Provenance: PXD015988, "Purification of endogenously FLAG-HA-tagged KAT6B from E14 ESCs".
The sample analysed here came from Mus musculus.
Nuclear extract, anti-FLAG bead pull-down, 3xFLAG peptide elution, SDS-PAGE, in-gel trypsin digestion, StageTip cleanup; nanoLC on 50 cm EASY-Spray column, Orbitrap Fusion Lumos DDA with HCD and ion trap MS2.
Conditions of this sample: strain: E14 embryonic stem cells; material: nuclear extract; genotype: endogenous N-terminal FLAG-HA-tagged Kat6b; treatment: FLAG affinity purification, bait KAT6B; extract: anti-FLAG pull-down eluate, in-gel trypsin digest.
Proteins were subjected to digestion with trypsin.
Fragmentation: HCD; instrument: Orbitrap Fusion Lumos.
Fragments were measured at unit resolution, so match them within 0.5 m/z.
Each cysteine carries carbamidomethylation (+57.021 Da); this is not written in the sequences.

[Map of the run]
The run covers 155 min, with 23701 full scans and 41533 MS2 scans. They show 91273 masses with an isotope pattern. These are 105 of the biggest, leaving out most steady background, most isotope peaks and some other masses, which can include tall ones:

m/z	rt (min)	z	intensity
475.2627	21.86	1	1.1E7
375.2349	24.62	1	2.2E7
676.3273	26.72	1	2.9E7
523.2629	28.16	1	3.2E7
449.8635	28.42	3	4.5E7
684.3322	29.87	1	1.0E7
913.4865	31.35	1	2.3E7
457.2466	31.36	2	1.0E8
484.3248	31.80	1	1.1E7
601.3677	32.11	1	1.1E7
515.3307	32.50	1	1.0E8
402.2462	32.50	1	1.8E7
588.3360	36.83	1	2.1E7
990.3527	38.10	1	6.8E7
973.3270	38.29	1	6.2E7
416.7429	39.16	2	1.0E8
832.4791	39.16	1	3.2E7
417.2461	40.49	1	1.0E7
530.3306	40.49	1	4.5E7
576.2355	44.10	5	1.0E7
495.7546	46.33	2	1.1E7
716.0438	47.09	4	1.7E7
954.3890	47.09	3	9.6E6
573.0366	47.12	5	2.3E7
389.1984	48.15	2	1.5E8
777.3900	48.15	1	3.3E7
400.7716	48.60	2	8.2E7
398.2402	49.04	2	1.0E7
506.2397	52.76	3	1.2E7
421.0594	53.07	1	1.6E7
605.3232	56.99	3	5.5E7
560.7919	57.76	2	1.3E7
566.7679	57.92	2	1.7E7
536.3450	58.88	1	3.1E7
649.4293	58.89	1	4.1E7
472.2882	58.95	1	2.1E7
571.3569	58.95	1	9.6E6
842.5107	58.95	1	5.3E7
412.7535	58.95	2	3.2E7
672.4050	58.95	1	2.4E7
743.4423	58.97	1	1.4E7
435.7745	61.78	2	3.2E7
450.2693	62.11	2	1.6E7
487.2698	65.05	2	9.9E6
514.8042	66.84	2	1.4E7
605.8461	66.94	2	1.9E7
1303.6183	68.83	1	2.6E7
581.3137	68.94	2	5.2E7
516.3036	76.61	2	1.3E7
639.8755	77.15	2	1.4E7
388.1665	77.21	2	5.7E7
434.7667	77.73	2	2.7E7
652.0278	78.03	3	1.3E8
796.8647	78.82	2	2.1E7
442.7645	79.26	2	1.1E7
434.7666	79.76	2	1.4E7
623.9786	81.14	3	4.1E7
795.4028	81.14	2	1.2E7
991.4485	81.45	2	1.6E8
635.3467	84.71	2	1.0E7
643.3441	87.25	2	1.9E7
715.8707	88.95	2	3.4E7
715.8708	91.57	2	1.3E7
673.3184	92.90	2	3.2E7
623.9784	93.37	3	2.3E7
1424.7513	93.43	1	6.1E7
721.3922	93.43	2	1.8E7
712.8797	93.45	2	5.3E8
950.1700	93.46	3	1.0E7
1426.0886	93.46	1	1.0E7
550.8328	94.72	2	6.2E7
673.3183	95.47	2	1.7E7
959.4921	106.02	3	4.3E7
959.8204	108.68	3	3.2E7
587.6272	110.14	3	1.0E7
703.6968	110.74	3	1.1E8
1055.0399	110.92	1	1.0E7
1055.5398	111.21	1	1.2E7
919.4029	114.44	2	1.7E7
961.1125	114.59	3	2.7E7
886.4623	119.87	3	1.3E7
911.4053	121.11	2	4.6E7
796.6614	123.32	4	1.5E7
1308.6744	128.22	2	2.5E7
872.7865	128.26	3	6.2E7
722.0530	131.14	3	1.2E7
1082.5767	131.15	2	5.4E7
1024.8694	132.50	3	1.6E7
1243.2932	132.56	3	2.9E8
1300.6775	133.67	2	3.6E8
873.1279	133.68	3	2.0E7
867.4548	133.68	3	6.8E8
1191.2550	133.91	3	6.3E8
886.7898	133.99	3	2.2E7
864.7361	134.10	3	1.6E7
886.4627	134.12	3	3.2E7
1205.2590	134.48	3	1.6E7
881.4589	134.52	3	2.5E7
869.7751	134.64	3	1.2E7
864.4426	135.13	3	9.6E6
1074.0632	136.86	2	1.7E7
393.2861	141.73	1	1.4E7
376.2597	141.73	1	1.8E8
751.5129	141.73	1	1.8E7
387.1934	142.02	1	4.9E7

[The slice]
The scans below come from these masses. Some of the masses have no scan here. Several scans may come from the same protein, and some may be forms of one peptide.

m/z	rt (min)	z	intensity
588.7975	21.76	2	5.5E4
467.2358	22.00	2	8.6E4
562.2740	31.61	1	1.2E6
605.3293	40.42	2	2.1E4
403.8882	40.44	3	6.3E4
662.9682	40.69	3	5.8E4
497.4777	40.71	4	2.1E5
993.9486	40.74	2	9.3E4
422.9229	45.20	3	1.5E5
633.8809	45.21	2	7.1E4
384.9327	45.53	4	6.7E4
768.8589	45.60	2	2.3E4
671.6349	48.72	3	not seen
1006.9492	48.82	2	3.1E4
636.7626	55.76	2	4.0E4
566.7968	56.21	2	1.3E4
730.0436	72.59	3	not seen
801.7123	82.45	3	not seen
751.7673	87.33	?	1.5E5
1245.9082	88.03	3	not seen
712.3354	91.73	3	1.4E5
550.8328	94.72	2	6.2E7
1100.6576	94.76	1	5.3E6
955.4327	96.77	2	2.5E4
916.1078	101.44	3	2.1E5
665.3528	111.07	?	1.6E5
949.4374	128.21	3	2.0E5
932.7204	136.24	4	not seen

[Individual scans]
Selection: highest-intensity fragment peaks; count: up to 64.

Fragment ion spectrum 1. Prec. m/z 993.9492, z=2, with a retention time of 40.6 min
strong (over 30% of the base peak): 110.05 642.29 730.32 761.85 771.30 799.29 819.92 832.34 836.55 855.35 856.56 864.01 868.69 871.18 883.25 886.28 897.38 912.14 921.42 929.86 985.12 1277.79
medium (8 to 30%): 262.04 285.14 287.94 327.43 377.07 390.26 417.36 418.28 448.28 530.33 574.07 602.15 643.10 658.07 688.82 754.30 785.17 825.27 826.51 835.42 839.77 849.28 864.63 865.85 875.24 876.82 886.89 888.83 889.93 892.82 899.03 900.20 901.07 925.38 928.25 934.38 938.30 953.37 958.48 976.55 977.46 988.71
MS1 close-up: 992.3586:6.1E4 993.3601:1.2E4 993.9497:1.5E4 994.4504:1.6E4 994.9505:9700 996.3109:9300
Proposed sequence: MADFHKEELDEHDKDK
Certainty: confident, 99%
Fragment assignments:
262.04 y2
390.26 y3
642.29 y5
771.30 y6
886.28 y7
761.85 y12²⁺
835.42 y13²⁺
892.82 y14²⁺
602.15 b5
730.32 b6
799.29 b13²⁺
754.30 y6-NH3
574.07 a5
985.12 precursor-H2O²⁺
110.05 Imm-H

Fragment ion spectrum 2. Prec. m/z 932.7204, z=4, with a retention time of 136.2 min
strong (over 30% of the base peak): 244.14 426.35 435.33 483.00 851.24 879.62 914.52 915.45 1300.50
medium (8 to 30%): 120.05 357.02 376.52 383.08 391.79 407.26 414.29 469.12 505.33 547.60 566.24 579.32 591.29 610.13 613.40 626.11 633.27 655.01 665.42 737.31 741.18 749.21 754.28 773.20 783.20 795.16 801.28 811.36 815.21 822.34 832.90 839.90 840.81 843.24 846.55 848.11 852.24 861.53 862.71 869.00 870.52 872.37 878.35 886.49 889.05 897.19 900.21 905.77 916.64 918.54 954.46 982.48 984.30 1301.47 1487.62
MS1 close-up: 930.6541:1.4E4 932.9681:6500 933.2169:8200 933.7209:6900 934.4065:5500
Proposed sequence: unassigned

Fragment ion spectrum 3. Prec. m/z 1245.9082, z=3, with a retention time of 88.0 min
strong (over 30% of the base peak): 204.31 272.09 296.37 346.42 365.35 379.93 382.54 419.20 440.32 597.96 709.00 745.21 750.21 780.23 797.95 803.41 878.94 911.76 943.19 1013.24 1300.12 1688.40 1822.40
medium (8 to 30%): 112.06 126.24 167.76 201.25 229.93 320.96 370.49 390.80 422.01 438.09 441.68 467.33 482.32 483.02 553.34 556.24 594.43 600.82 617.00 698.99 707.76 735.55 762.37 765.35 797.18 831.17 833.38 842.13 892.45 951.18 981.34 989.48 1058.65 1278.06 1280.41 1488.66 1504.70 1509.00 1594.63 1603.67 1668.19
Proposed sequence: AEAFFQAGEGRDEQGAQGQPGVGAVGTEGEGEELNGGK isolated at M+2
Certainty: fairly confident, 90%
Fragment assignments:
204.31 y2
803.41 y8
989.48 y10
878.94 y19²⁺
943.19 y20²⁺
201.25 b2
272.09 b3
419.20 b4
765.35 b7

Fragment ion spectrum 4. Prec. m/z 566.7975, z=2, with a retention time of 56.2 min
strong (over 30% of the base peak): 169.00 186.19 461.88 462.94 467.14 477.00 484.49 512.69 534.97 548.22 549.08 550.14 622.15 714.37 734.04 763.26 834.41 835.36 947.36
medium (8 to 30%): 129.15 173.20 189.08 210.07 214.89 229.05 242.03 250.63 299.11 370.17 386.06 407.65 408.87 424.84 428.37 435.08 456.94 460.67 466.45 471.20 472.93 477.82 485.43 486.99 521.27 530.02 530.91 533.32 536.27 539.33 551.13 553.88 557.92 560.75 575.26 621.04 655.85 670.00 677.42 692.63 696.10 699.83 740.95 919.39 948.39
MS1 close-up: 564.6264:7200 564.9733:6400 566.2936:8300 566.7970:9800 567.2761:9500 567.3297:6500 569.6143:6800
Proposed sequence: ANIAAITESDK
Certainty: leaning, 75%
Fragment assignments:
763.26 y7
834.41 y8
947.36 y9
186.19 b2
299.11 b3
370.17 b4
129.15 y1-H2O
169.00 b2-NH3
536.27 b6-H2O
557.92 precursor-H2O²⁺
835.36 y8 iso1

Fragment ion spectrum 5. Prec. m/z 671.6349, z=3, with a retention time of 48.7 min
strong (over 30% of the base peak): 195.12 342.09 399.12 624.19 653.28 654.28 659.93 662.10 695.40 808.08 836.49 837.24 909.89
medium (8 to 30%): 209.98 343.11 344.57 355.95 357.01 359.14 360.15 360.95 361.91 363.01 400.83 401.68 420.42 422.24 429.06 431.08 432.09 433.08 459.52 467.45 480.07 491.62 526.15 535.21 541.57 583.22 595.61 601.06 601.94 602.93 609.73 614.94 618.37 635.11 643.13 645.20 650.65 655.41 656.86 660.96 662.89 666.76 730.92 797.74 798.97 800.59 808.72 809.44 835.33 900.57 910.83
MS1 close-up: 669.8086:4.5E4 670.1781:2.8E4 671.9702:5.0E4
Proposed sequence: GHFGPGAPGPMGDGDKDSGTR
Certainty: confident, 99%
Fragment assignments:
535.21 y5
835.33 y8
695.40 y14²⁺
808.08 y17²⁺
836.49 y18²⁺
909.89 y19²⁺
195.12 b2
342.09 b3
399.12 b4
624.19 b7
618.37 y12²⁺ or b14²⁺
730.92 y15²⁺ or b16-H2O²⁺

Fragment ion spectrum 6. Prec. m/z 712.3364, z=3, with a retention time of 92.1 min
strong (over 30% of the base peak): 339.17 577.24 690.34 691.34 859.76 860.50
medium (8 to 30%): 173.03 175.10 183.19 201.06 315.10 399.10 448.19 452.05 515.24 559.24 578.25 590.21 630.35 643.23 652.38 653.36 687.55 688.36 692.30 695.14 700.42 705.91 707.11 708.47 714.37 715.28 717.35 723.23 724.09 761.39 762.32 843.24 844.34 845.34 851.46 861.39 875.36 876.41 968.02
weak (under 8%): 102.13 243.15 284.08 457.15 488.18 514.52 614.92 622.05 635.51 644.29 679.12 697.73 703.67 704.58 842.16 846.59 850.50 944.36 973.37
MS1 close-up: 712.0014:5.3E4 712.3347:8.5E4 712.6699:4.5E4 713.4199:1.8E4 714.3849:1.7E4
Proposed sequence: EATDPRPYEAENAIESWR isolated at M+1
Certainty: fairly confident, 90%
Fragment assignments:
175.10 y1
448.19 y3
577.24 y4
690.34 y5
761.39 y6
875.36 y7
859.76 y14²⁺
201.06 b2
630.35 b11²⁺
687.55 b12²⁺
559.24 y4-H2O
850.50 y14-H2O²⁺
284.08 b3-H2O
399.10 b4-H2O
102.13 a1
173.03 a2
762.32 y6 iso1
876.41 y7 iso1

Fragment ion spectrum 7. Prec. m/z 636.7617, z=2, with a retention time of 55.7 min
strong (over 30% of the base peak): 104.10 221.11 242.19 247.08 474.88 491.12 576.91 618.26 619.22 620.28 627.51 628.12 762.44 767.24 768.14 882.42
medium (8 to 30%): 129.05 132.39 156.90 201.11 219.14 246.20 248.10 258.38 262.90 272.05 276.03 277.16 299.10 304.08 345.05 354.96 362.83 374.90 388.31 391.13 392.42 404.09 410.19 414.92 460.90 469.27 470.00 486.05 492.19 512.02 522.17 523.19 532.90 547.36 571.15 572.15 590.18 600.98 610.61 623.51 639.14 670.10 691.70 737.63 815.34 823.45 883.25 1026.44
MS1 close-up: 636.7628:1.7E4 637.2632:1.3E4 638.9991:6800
Proposed sequence: MDGSDFESTGAR
Certainty: confident, 99%
Fragment assignments:
246.20 y2
404.09 y4
491.12 y5
620.28 y6
767.24 y7
882.42 y8
1026.44 y10
247.08 b2
304.08 b3
391.13 b4
219.14 a2
276.03 a3
628.12 precursor-H2O²⁺
492.19 y5 iso1
883.25 y8 iso1

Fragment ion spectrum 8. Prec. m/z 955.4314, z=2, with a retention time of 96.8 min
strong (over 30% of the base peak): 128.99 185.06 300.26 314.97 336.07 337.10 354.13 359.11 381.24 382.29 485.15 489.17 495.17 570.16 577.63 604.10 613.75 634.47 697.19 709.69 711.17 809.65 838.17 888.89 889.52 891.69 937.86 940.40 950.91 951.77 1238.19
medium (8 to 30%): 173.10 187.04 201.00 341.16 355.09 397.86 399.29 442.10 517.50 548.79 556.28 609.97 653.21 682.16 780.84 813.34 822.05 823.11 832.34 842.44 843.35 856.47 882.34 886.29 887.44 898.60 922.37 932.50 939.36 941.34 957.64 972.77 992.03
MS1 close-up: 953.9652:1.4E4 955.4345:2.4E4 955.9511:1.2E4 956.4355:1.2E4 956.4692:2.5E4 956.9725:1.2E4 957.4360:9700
Proposed sequence: WICHCFMAVKDTGER
Certainty: tentative, 60%
Fragment assignments:
300.26 b2
442.10 b3-H2O
886.29 b6-H2O

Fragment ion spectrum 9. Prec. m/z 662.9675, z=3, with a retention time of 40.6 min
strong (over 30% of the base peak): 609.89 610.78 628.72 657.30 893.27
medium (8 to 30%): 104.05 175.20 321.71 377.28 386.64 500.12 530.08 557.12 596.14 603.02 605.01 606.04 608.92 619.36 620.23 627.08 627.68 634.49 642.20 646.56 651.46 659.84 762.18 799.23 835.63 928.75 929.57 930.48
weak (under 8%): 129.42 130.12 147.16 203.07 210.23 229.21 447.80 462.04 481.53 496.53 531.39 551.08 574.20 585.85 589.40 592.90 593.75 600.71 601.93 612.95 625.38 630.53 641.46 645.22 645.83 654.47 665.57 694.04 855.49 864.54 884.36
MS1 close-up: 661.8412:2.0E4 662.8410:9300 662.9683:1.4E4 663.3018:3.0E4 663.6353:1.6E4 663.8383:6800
Same neutral mass as scan 1, in a different charge state and at about the same time. The peaks in common include that scan's b13²⁺, y5, y12²⁺, y13²⁺ and y14²⁺.
Proposed sequence: MADFHKEELDEHDKDK
Certainty: confident, 99%
Fragment assignments:
147.16 y1
642.20 y5
321.71 y5²⁺
500.12 y8²⁺
762.18 y12²⁺
835.63 y13²⁺
893.27 y14²⁺
928.75 y15²⁺
619.36 y15³⁺
203.07 b2
608.92 b10²⁺
799.23 b13²⁺
130.12 y1-NH3
625.38 y5-NH3
175.20 a2
657.30 precursor-H2O³⁺
104.05 Imm-M

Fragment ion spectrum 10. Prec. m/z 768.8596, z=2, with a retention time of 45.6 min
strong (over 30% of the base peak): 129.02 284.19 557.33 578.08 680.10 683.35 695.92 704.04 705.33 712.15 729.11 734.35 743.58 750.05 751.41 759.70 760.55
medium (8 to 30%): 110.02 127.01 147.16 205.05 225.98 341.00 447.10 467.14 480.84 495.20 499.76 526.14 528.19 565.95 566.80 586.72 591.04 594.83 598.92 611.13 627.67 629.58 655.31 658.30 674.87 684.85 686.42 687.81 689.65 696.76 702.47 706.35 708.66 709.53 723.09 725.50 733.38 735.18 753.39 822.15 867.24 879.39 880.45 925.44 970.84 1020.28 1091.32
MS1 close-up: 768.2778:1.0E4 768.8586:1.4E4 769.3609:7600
Proposed sequence: NKDHYGIMMYHK
Certainty: confident, 99%
Fragment assignments:
147.16 y1
284.19 y2
447.10 y3
578.08 y4
709.53 y5
879.39 y7
712.15 y11²⁺
495.20 b4
658.30 b5
695.92 b11²⁺
129.02 y1-H2O
467.14 a4
759.70 precursor-H2O²⁺
110.02 Imm-H

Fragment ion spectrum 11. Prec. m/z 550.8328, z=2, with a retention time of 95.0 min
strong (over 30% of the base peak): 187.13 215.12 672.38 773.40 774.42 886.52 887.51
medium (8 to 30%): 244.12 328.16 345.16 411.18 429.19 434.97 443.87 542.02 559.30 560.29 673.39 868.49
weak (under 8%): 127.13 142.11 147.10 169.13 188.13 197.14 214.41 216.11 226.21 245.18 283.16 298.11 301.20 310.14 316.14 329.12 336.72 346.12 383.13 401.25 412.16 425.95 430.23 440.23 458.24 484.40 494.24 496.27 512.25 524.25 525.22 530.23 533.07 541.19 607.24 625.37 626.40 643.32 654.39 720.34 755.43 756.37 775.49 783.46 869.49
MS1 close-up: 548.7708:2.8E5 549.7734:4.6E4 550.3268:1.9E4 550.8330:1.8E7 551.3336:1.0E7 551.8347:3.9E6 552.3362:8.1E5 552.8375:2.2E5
Proposed sequence: DVLTITLTPK
Certainty: confident, 99%
Fragment assignments:
147.10 y1
244.12 y2
345.16 y3
458.24 y4
559.30 y5
672.38 y6
336.72 y6²⁺
773.40 y7
886.52 y8
443.87 y8²⁺
215.12 b2
328.16 b3
429.19 b4
643.32 b6
226.21 y2-H2O
440.23 y4-H2O
755.43 y7-H2O
868.49 y8-H2O
434.97 y8-H2O²⁺
197.14 b2-H2O
310.14 b3-H2O
411.18 b4-H2O
524.25 b5-H2O
625.37 b6-H2O
187.13 a2
542.02 precursor-H2O²⁺
430.23 b4 iso1
525.22 b5-H2O iso1
560.29 y5 iso1
626.40 b6-H2O iso1
673.39 y6 iso1
774.42 y7 iso1
887.51 y8 iso1

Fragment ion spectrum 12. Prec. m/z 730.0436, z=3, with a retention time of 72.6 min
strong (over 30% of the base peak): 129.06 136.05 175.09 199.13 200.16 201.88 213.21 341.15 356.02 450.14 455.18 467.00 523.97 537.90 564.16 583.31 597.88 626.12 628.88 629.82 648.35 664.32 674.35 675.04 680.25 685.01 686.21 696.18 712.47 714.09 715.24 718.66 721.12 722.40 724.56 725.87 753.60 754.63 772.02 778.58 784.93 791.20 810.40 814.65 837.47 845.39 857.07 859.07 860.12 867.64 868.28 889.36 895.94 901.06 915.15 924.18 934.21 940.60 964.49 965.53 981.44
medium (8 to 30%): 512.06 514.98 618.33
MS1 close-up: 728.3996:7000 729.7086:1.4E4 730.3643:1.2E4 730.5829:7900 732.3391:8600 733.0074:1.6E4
Proposed sequence: IINLNLASPASEPENSSM(+15.99)KR isolated at M+1
Certainty: confident, 98%
Fragment assignments:
175.09 y1
450.14 y3
964.49 y8
675.04 y12²⁺
718.66 y13²⁺
810.40 y15²⁺
924.18 y17²⁺
981.44 y18²⁺
341.15 b3
199.13 a2
867.64 y16²⁺ or y7
965.53 y8 iso1

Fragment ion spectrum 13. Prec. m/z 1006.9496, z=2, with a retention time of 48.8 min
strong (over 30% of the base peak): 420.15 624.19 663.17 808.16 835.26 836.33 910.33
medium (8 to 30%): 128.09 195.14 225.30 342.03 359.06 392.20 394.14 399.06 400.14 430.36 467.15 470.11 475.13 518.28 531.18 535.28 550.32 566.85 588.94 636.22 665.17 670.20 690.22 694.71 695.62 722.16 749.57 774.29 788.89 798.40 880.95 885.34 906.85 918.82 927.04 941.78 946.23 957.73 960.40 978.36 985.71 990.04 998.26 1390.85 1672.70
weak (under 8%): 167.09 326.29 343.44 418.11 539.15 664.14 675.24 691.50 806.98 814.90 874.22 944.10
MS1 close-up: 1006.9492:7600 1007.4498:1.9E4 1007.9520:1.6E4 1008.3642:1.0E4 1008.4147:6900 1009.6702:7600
The same neutral mass as scan 5, at another charge and at about the same time. Shared peaks include scan 5's b2, b3, b4, b7, y8, y17²⁺, y18²⁺ and y19²⁺.
Proposed sequence: GHFGPGAPGPMGDGDKDSGTR
Certainty: fairly confident, 90%
Fragment assignments:
420.15 y4
663.17 y6
835.26 y8
808.16 y17²⁺
836.33 y18²⁺
910.33 y19²⁺
195.14 b2
342.03 b3
399.06 b4
624.19 b7
167.09 a2
535.28 y5 or b6-H2O
978.36 y20²⁺ or a11
664.14 y6 iso1

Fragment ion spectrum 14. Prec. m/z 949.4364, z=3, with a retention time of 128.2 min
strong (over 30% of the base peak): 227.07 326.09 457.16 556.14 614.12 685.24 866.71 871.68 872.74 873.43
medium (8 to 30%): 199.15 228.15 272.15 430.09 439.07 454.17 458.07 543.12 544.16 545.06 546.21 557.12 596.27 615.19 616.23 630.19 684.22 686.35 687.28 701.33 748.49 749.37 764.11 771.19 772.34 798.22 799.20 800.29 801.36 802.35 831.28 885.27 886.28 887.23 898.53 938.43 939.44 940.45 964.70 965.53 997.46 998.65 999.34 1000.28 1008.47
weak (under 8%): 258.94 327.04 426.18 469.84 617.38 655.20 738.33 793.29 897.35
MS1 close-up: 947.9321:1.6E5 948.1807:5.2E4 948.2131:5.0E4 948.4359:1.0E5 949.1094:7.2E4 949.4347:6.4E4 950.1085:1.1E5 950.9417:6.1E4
Proposed sequence: DDPEVQFSWFVDDVEVHTAQTQ(+0.98)PR
Certainty: tentative, 60%
Also possible: DDPEVQFSWFVDDVEVHTAQ(+0.98)TQPR (tentative, 40%)
The fragments leave the site open.
Fragment assignments, taking the likeliest candidate:
272.15 y2
630.19 y5
701.33 y6
802.35 y7
939.44 y8
871.68 y15²⁺
1008.47 y17²⁺
872.74 y22³⁺
457.16 b4
556.14 b5
684.22 b6
831.28 b7
439.07 b4-H2O
458.07 b4 iso1
557.12 b5 iso1

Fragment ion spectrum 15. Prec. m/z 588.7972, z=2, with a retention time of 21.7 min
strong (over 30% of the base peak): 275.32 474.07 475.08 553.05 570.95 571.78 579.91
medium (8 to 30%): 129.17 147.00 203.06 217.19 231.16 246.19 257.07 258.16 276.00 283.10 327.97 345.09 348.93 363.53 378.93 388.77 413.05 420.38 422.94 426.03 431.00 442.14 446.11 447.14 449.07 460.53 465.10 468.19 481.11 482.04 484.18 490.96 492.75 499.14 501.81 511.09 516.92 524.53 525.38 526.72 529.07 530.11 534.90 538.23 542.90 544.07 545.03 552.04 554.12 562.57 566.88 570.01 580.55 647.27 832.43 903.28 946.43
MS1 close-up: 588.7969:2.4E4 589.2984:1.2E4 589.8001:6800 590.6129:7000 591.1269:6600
Proposed sequence: TENGKDKEQK
Certainty: confident, 98%
Fragment assignments:
147.00 y1
275.32 y2
647.27 y5
832.43 y7
946.43 y8
474.07 y8²⁺
231.16 b2
345.09 b3
258.16 y2-NH3
327.97 b3-NH3
203.06 a2
579.91 precursor-H2O²⁺

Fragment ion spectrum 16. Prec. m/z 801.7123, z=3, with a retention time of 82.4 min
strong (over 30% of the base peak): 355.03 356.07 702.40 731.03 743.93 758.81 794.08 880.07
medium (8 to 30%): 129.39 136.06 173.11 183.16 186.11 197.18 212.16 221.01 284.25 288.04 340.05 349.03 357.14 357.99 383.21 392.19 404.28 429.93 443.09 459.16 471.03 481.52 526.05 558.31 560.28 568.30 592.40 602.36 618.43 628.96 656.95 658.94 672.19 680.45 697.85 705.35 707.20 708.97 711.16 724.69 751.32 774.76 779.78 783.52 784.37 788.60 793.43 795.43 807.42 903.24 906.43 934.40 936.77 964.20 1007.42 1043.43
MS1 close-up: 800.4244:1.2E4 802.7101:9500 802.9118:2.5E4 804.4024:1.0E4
Proposed sequence: not identified

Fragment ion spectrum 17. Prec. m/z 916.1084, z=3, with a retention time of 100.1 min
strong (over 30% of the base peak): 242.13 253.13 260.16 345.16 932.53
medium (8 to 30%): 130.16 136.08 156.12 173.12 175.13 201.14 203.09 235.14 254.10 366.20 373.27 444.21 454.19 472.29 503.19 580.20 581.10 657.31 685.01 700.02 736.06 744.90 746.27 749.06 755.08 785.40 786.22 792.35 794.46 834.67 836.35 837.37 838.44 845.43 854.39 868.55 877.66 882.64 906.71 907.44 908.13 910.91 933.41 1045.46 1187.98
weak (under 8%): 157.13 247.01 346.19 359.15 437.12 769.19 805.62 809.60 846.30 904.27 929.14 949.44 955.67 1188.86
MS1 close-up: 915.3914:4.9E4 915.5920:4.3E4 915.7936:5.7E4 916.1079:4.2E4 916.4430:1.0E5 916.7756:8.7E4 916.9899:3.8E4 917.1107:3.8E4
Proposed sequence: no confident match

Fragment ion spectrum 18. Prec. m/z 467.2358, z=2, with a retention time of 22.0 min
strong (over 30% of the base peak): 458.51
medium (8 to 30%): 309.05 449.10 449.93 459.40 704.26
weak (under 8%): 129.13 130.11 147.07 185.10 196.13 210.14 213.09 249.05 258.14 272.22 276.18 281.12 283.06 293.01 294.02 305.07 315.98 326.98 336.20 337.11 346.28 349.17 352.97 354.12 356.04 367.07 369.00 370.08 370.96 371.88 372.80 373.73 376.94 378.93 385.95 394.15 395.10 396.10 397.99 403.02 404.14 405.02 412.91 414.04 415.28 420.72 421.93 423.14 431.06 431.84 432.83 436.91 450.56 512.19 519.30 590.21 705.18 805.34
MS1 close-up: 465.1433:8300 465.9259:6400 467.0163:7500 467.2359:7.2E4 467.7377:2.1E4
Proposed sequence: QTNADKEK
Certainty: confident, 99%
Fragment assignments:
147.07 y1
276.18 y2
404.14 y3
590.21 y5
704.26 y6
805.34 y7
213.09 b2-NH3
326.98 b3-NH3
512.19 b5-H2O
315.98 a3
458.51 precursor-H2O²⁺
705.18 y6 iso1

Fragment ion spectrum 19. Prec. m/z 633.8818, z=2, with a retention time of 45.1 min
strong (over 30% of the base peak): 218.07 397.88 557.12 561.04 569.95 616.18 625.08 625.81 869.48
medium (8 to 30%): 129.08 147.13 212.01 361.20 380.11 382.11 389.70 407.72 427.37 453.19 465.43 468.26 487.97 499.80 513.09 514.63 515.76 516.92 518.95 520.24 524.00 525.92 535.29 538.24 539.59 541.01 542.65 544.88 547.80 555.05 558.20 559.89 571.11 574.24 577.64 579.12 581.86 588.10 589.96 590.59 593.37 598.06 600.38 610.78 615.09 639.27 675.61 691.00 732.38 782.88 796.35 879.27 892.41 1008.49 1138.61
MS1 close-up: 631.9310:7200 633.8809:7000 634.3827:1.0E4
Proposed sequence: KLGVHSSILNAK
Certainty: confident, 99%
Fragment assignments:
147.13 y1
218.07 y2
732.38 y7
869.48 y8
1138.61 y11
569.95 y11²⁺
535.29 b5
129.08 y1-H2O
1008.49 y10-NH3
561.04 b11²⁺ or y11-H2O²⁺
625.08 precursor-H2O²⁺
625.81 precursor-NH3²⁺

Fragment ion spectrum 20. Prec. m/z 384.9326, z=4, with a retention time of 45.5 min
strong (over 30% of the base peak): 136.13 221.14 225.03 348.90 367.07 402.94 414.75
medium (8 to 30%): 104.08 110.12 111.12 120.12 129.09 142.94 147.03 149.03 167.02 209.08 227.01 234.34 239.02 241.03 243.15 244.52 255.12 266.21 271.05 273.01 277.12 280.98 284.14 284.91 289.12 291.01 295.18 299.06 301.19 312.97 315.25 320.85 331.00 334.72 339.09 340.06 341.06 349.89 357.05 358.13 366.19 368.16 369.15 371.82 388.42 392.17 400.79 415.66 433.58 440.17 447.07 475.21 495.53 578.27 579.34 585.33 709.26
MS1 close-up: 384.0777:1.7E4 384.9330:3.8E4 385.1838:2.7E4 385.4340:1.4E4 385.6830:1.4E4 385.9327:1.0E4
The same neutral mass as scan 10, at another charge and at about the same time. The peaks in common include that scan's y1, y2, y4 and y5.
Proposed sequence: NKDHYGIMMYHK
Certainty: confident, 99%
Fragment assignments:
147.03 y1
284.14 y2
578.27 y4
709.26 y5
440.17 y7²⁺
243.15 b2
414.75 b7²⁺
129.09 y1-H2O
225.03 b2-H2O
358.13 b3 or b6²⁺
104.08 Imm-M
110.12 Imm-H
136.13 Imm-Y
579.34 y4 iso1

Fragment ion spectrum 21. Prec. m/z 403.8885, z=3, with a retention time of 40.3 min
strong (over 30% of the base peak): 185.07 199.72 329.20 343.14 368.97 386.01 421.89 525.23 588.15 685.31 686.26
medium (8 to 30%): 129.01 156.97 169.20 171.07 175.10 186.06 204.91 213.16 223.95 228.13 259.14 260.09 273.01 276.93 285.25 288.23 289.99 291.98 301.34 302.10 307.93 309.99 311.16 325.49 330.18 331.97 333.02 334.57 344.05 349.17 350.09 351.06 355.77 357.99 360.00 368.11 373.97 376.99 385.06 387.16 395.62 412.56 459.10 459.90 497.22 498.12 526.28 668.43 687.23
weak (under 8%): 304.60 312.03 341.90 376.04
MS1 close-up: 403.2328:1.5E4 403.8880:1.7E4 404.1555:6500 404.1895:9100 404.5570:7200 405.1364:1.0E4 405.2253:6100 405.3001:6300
Proposed sequence: RATPVPEHFR
Certainty: confident, 99%
Fragment assignments:
175.10 y1
459.10 y3
588.15 y4
685.31 y5
343.14 y5²⁺
228.13 b2
329.20 b3
525.23 b5
376.04 b7²⁺
129.01 a1
526.28 b5 iso1
686.26 y5 iso1

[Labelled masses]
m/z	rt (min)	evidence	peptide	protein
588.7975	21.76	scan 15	TENGKDKEQK	Thrap3
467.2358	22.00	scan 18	QTNADKEK	Thrap3
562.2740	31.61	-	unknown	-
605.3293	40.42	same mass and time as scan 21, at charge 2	RATPVPEHFR	Rhox5
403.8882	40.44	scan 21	RATPVPEHFR	Rhox5
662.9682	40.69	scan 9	MADFHKEELDEHDKDK	Thrap3
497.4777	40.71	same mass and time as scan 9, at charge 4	MADFHKEELDEHDKDK	Thrap3
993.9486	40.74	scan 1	MADFHKEELDEHDKDK	Thrap3
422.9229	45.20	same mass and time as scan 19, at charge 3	KLGVHSSILNAK	Morc3
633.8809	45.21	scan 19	KLGVHSSILNAK	Morc3
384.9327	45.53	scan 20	NKDHYGIMMYHK	Morc3
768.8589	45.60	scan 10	NKDHYGIMMYHK	Morc3
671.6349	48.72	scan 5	GHFGPGAPGPMGDGDKDSGTR	Rhox5
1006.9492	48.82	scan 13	GHFGPGAPGPMGDGDKDSGTR	Rhox5
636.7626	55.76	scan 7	MDGSDFESTGAR	Ing5
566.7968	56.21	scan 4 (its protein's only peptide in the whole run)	ANIAAITESDK (uncertain)	Bace1, if the peptide is right (rests on one peptide)
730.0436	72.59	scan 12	IINLNLASPASEPENSSM(+15.99)KR isolated at M+1	Morc3
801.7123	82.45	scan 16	unknown	-
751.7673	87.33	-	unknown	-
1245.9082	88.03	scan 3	AEAFFQAGEGRDEQGAQGQPGVGAVGTEGEGEELNGGK isolated at M+2	Rhox5
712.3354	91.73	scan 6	EATDPRPYEAENAIESWR isolated at M+1	Capza2
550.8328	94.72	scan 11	DVLTITLTPK	Ighg1
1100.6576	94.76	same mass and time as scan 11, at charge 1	DVLTITLTPK	Ighg1
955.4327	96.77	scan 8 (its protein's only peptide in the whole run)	WICHCFMAVKDTGER (uncertain)	Numb, if the peptide is right (rests on one peptide)
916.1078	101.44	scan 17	unknown	-
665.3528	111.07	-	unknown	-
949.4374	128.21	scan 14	DDPEVQFSWFVDDVEVHTAQTQ(+0.98)PR (site uncertain)	Ighg1
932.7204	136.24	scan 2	unknown	-

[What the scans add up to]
- Scans 1, 9, 15 and 18: 3 peptides of Thyroid hormone receptor-associated protein 3 (Thrap3, Q569Z6). These scans cover residues 354-371 and 419-434 of its 951 residues.
- Scans 3, 5, 13 and 21: 3 peptides of Homeobox protein Rhox5 (Rhox5, P52651). These scans cover residues 30-88 and 177-186 of its 210 residues.
- Scans 10, 12, 19 and 20: 3 peptides of MORC family CW-type zinc finger protein 3 (Morc3, F7BJB9). These scans cover residues 309-320 and 527-558 of its 942 residues.
- Scans 11 and 14: 2 peptides of Ig gamma-1 chain C region secreted form (Ighg1, P01868). These scans cover residues 126-135 and 146-169 of its 324 residues.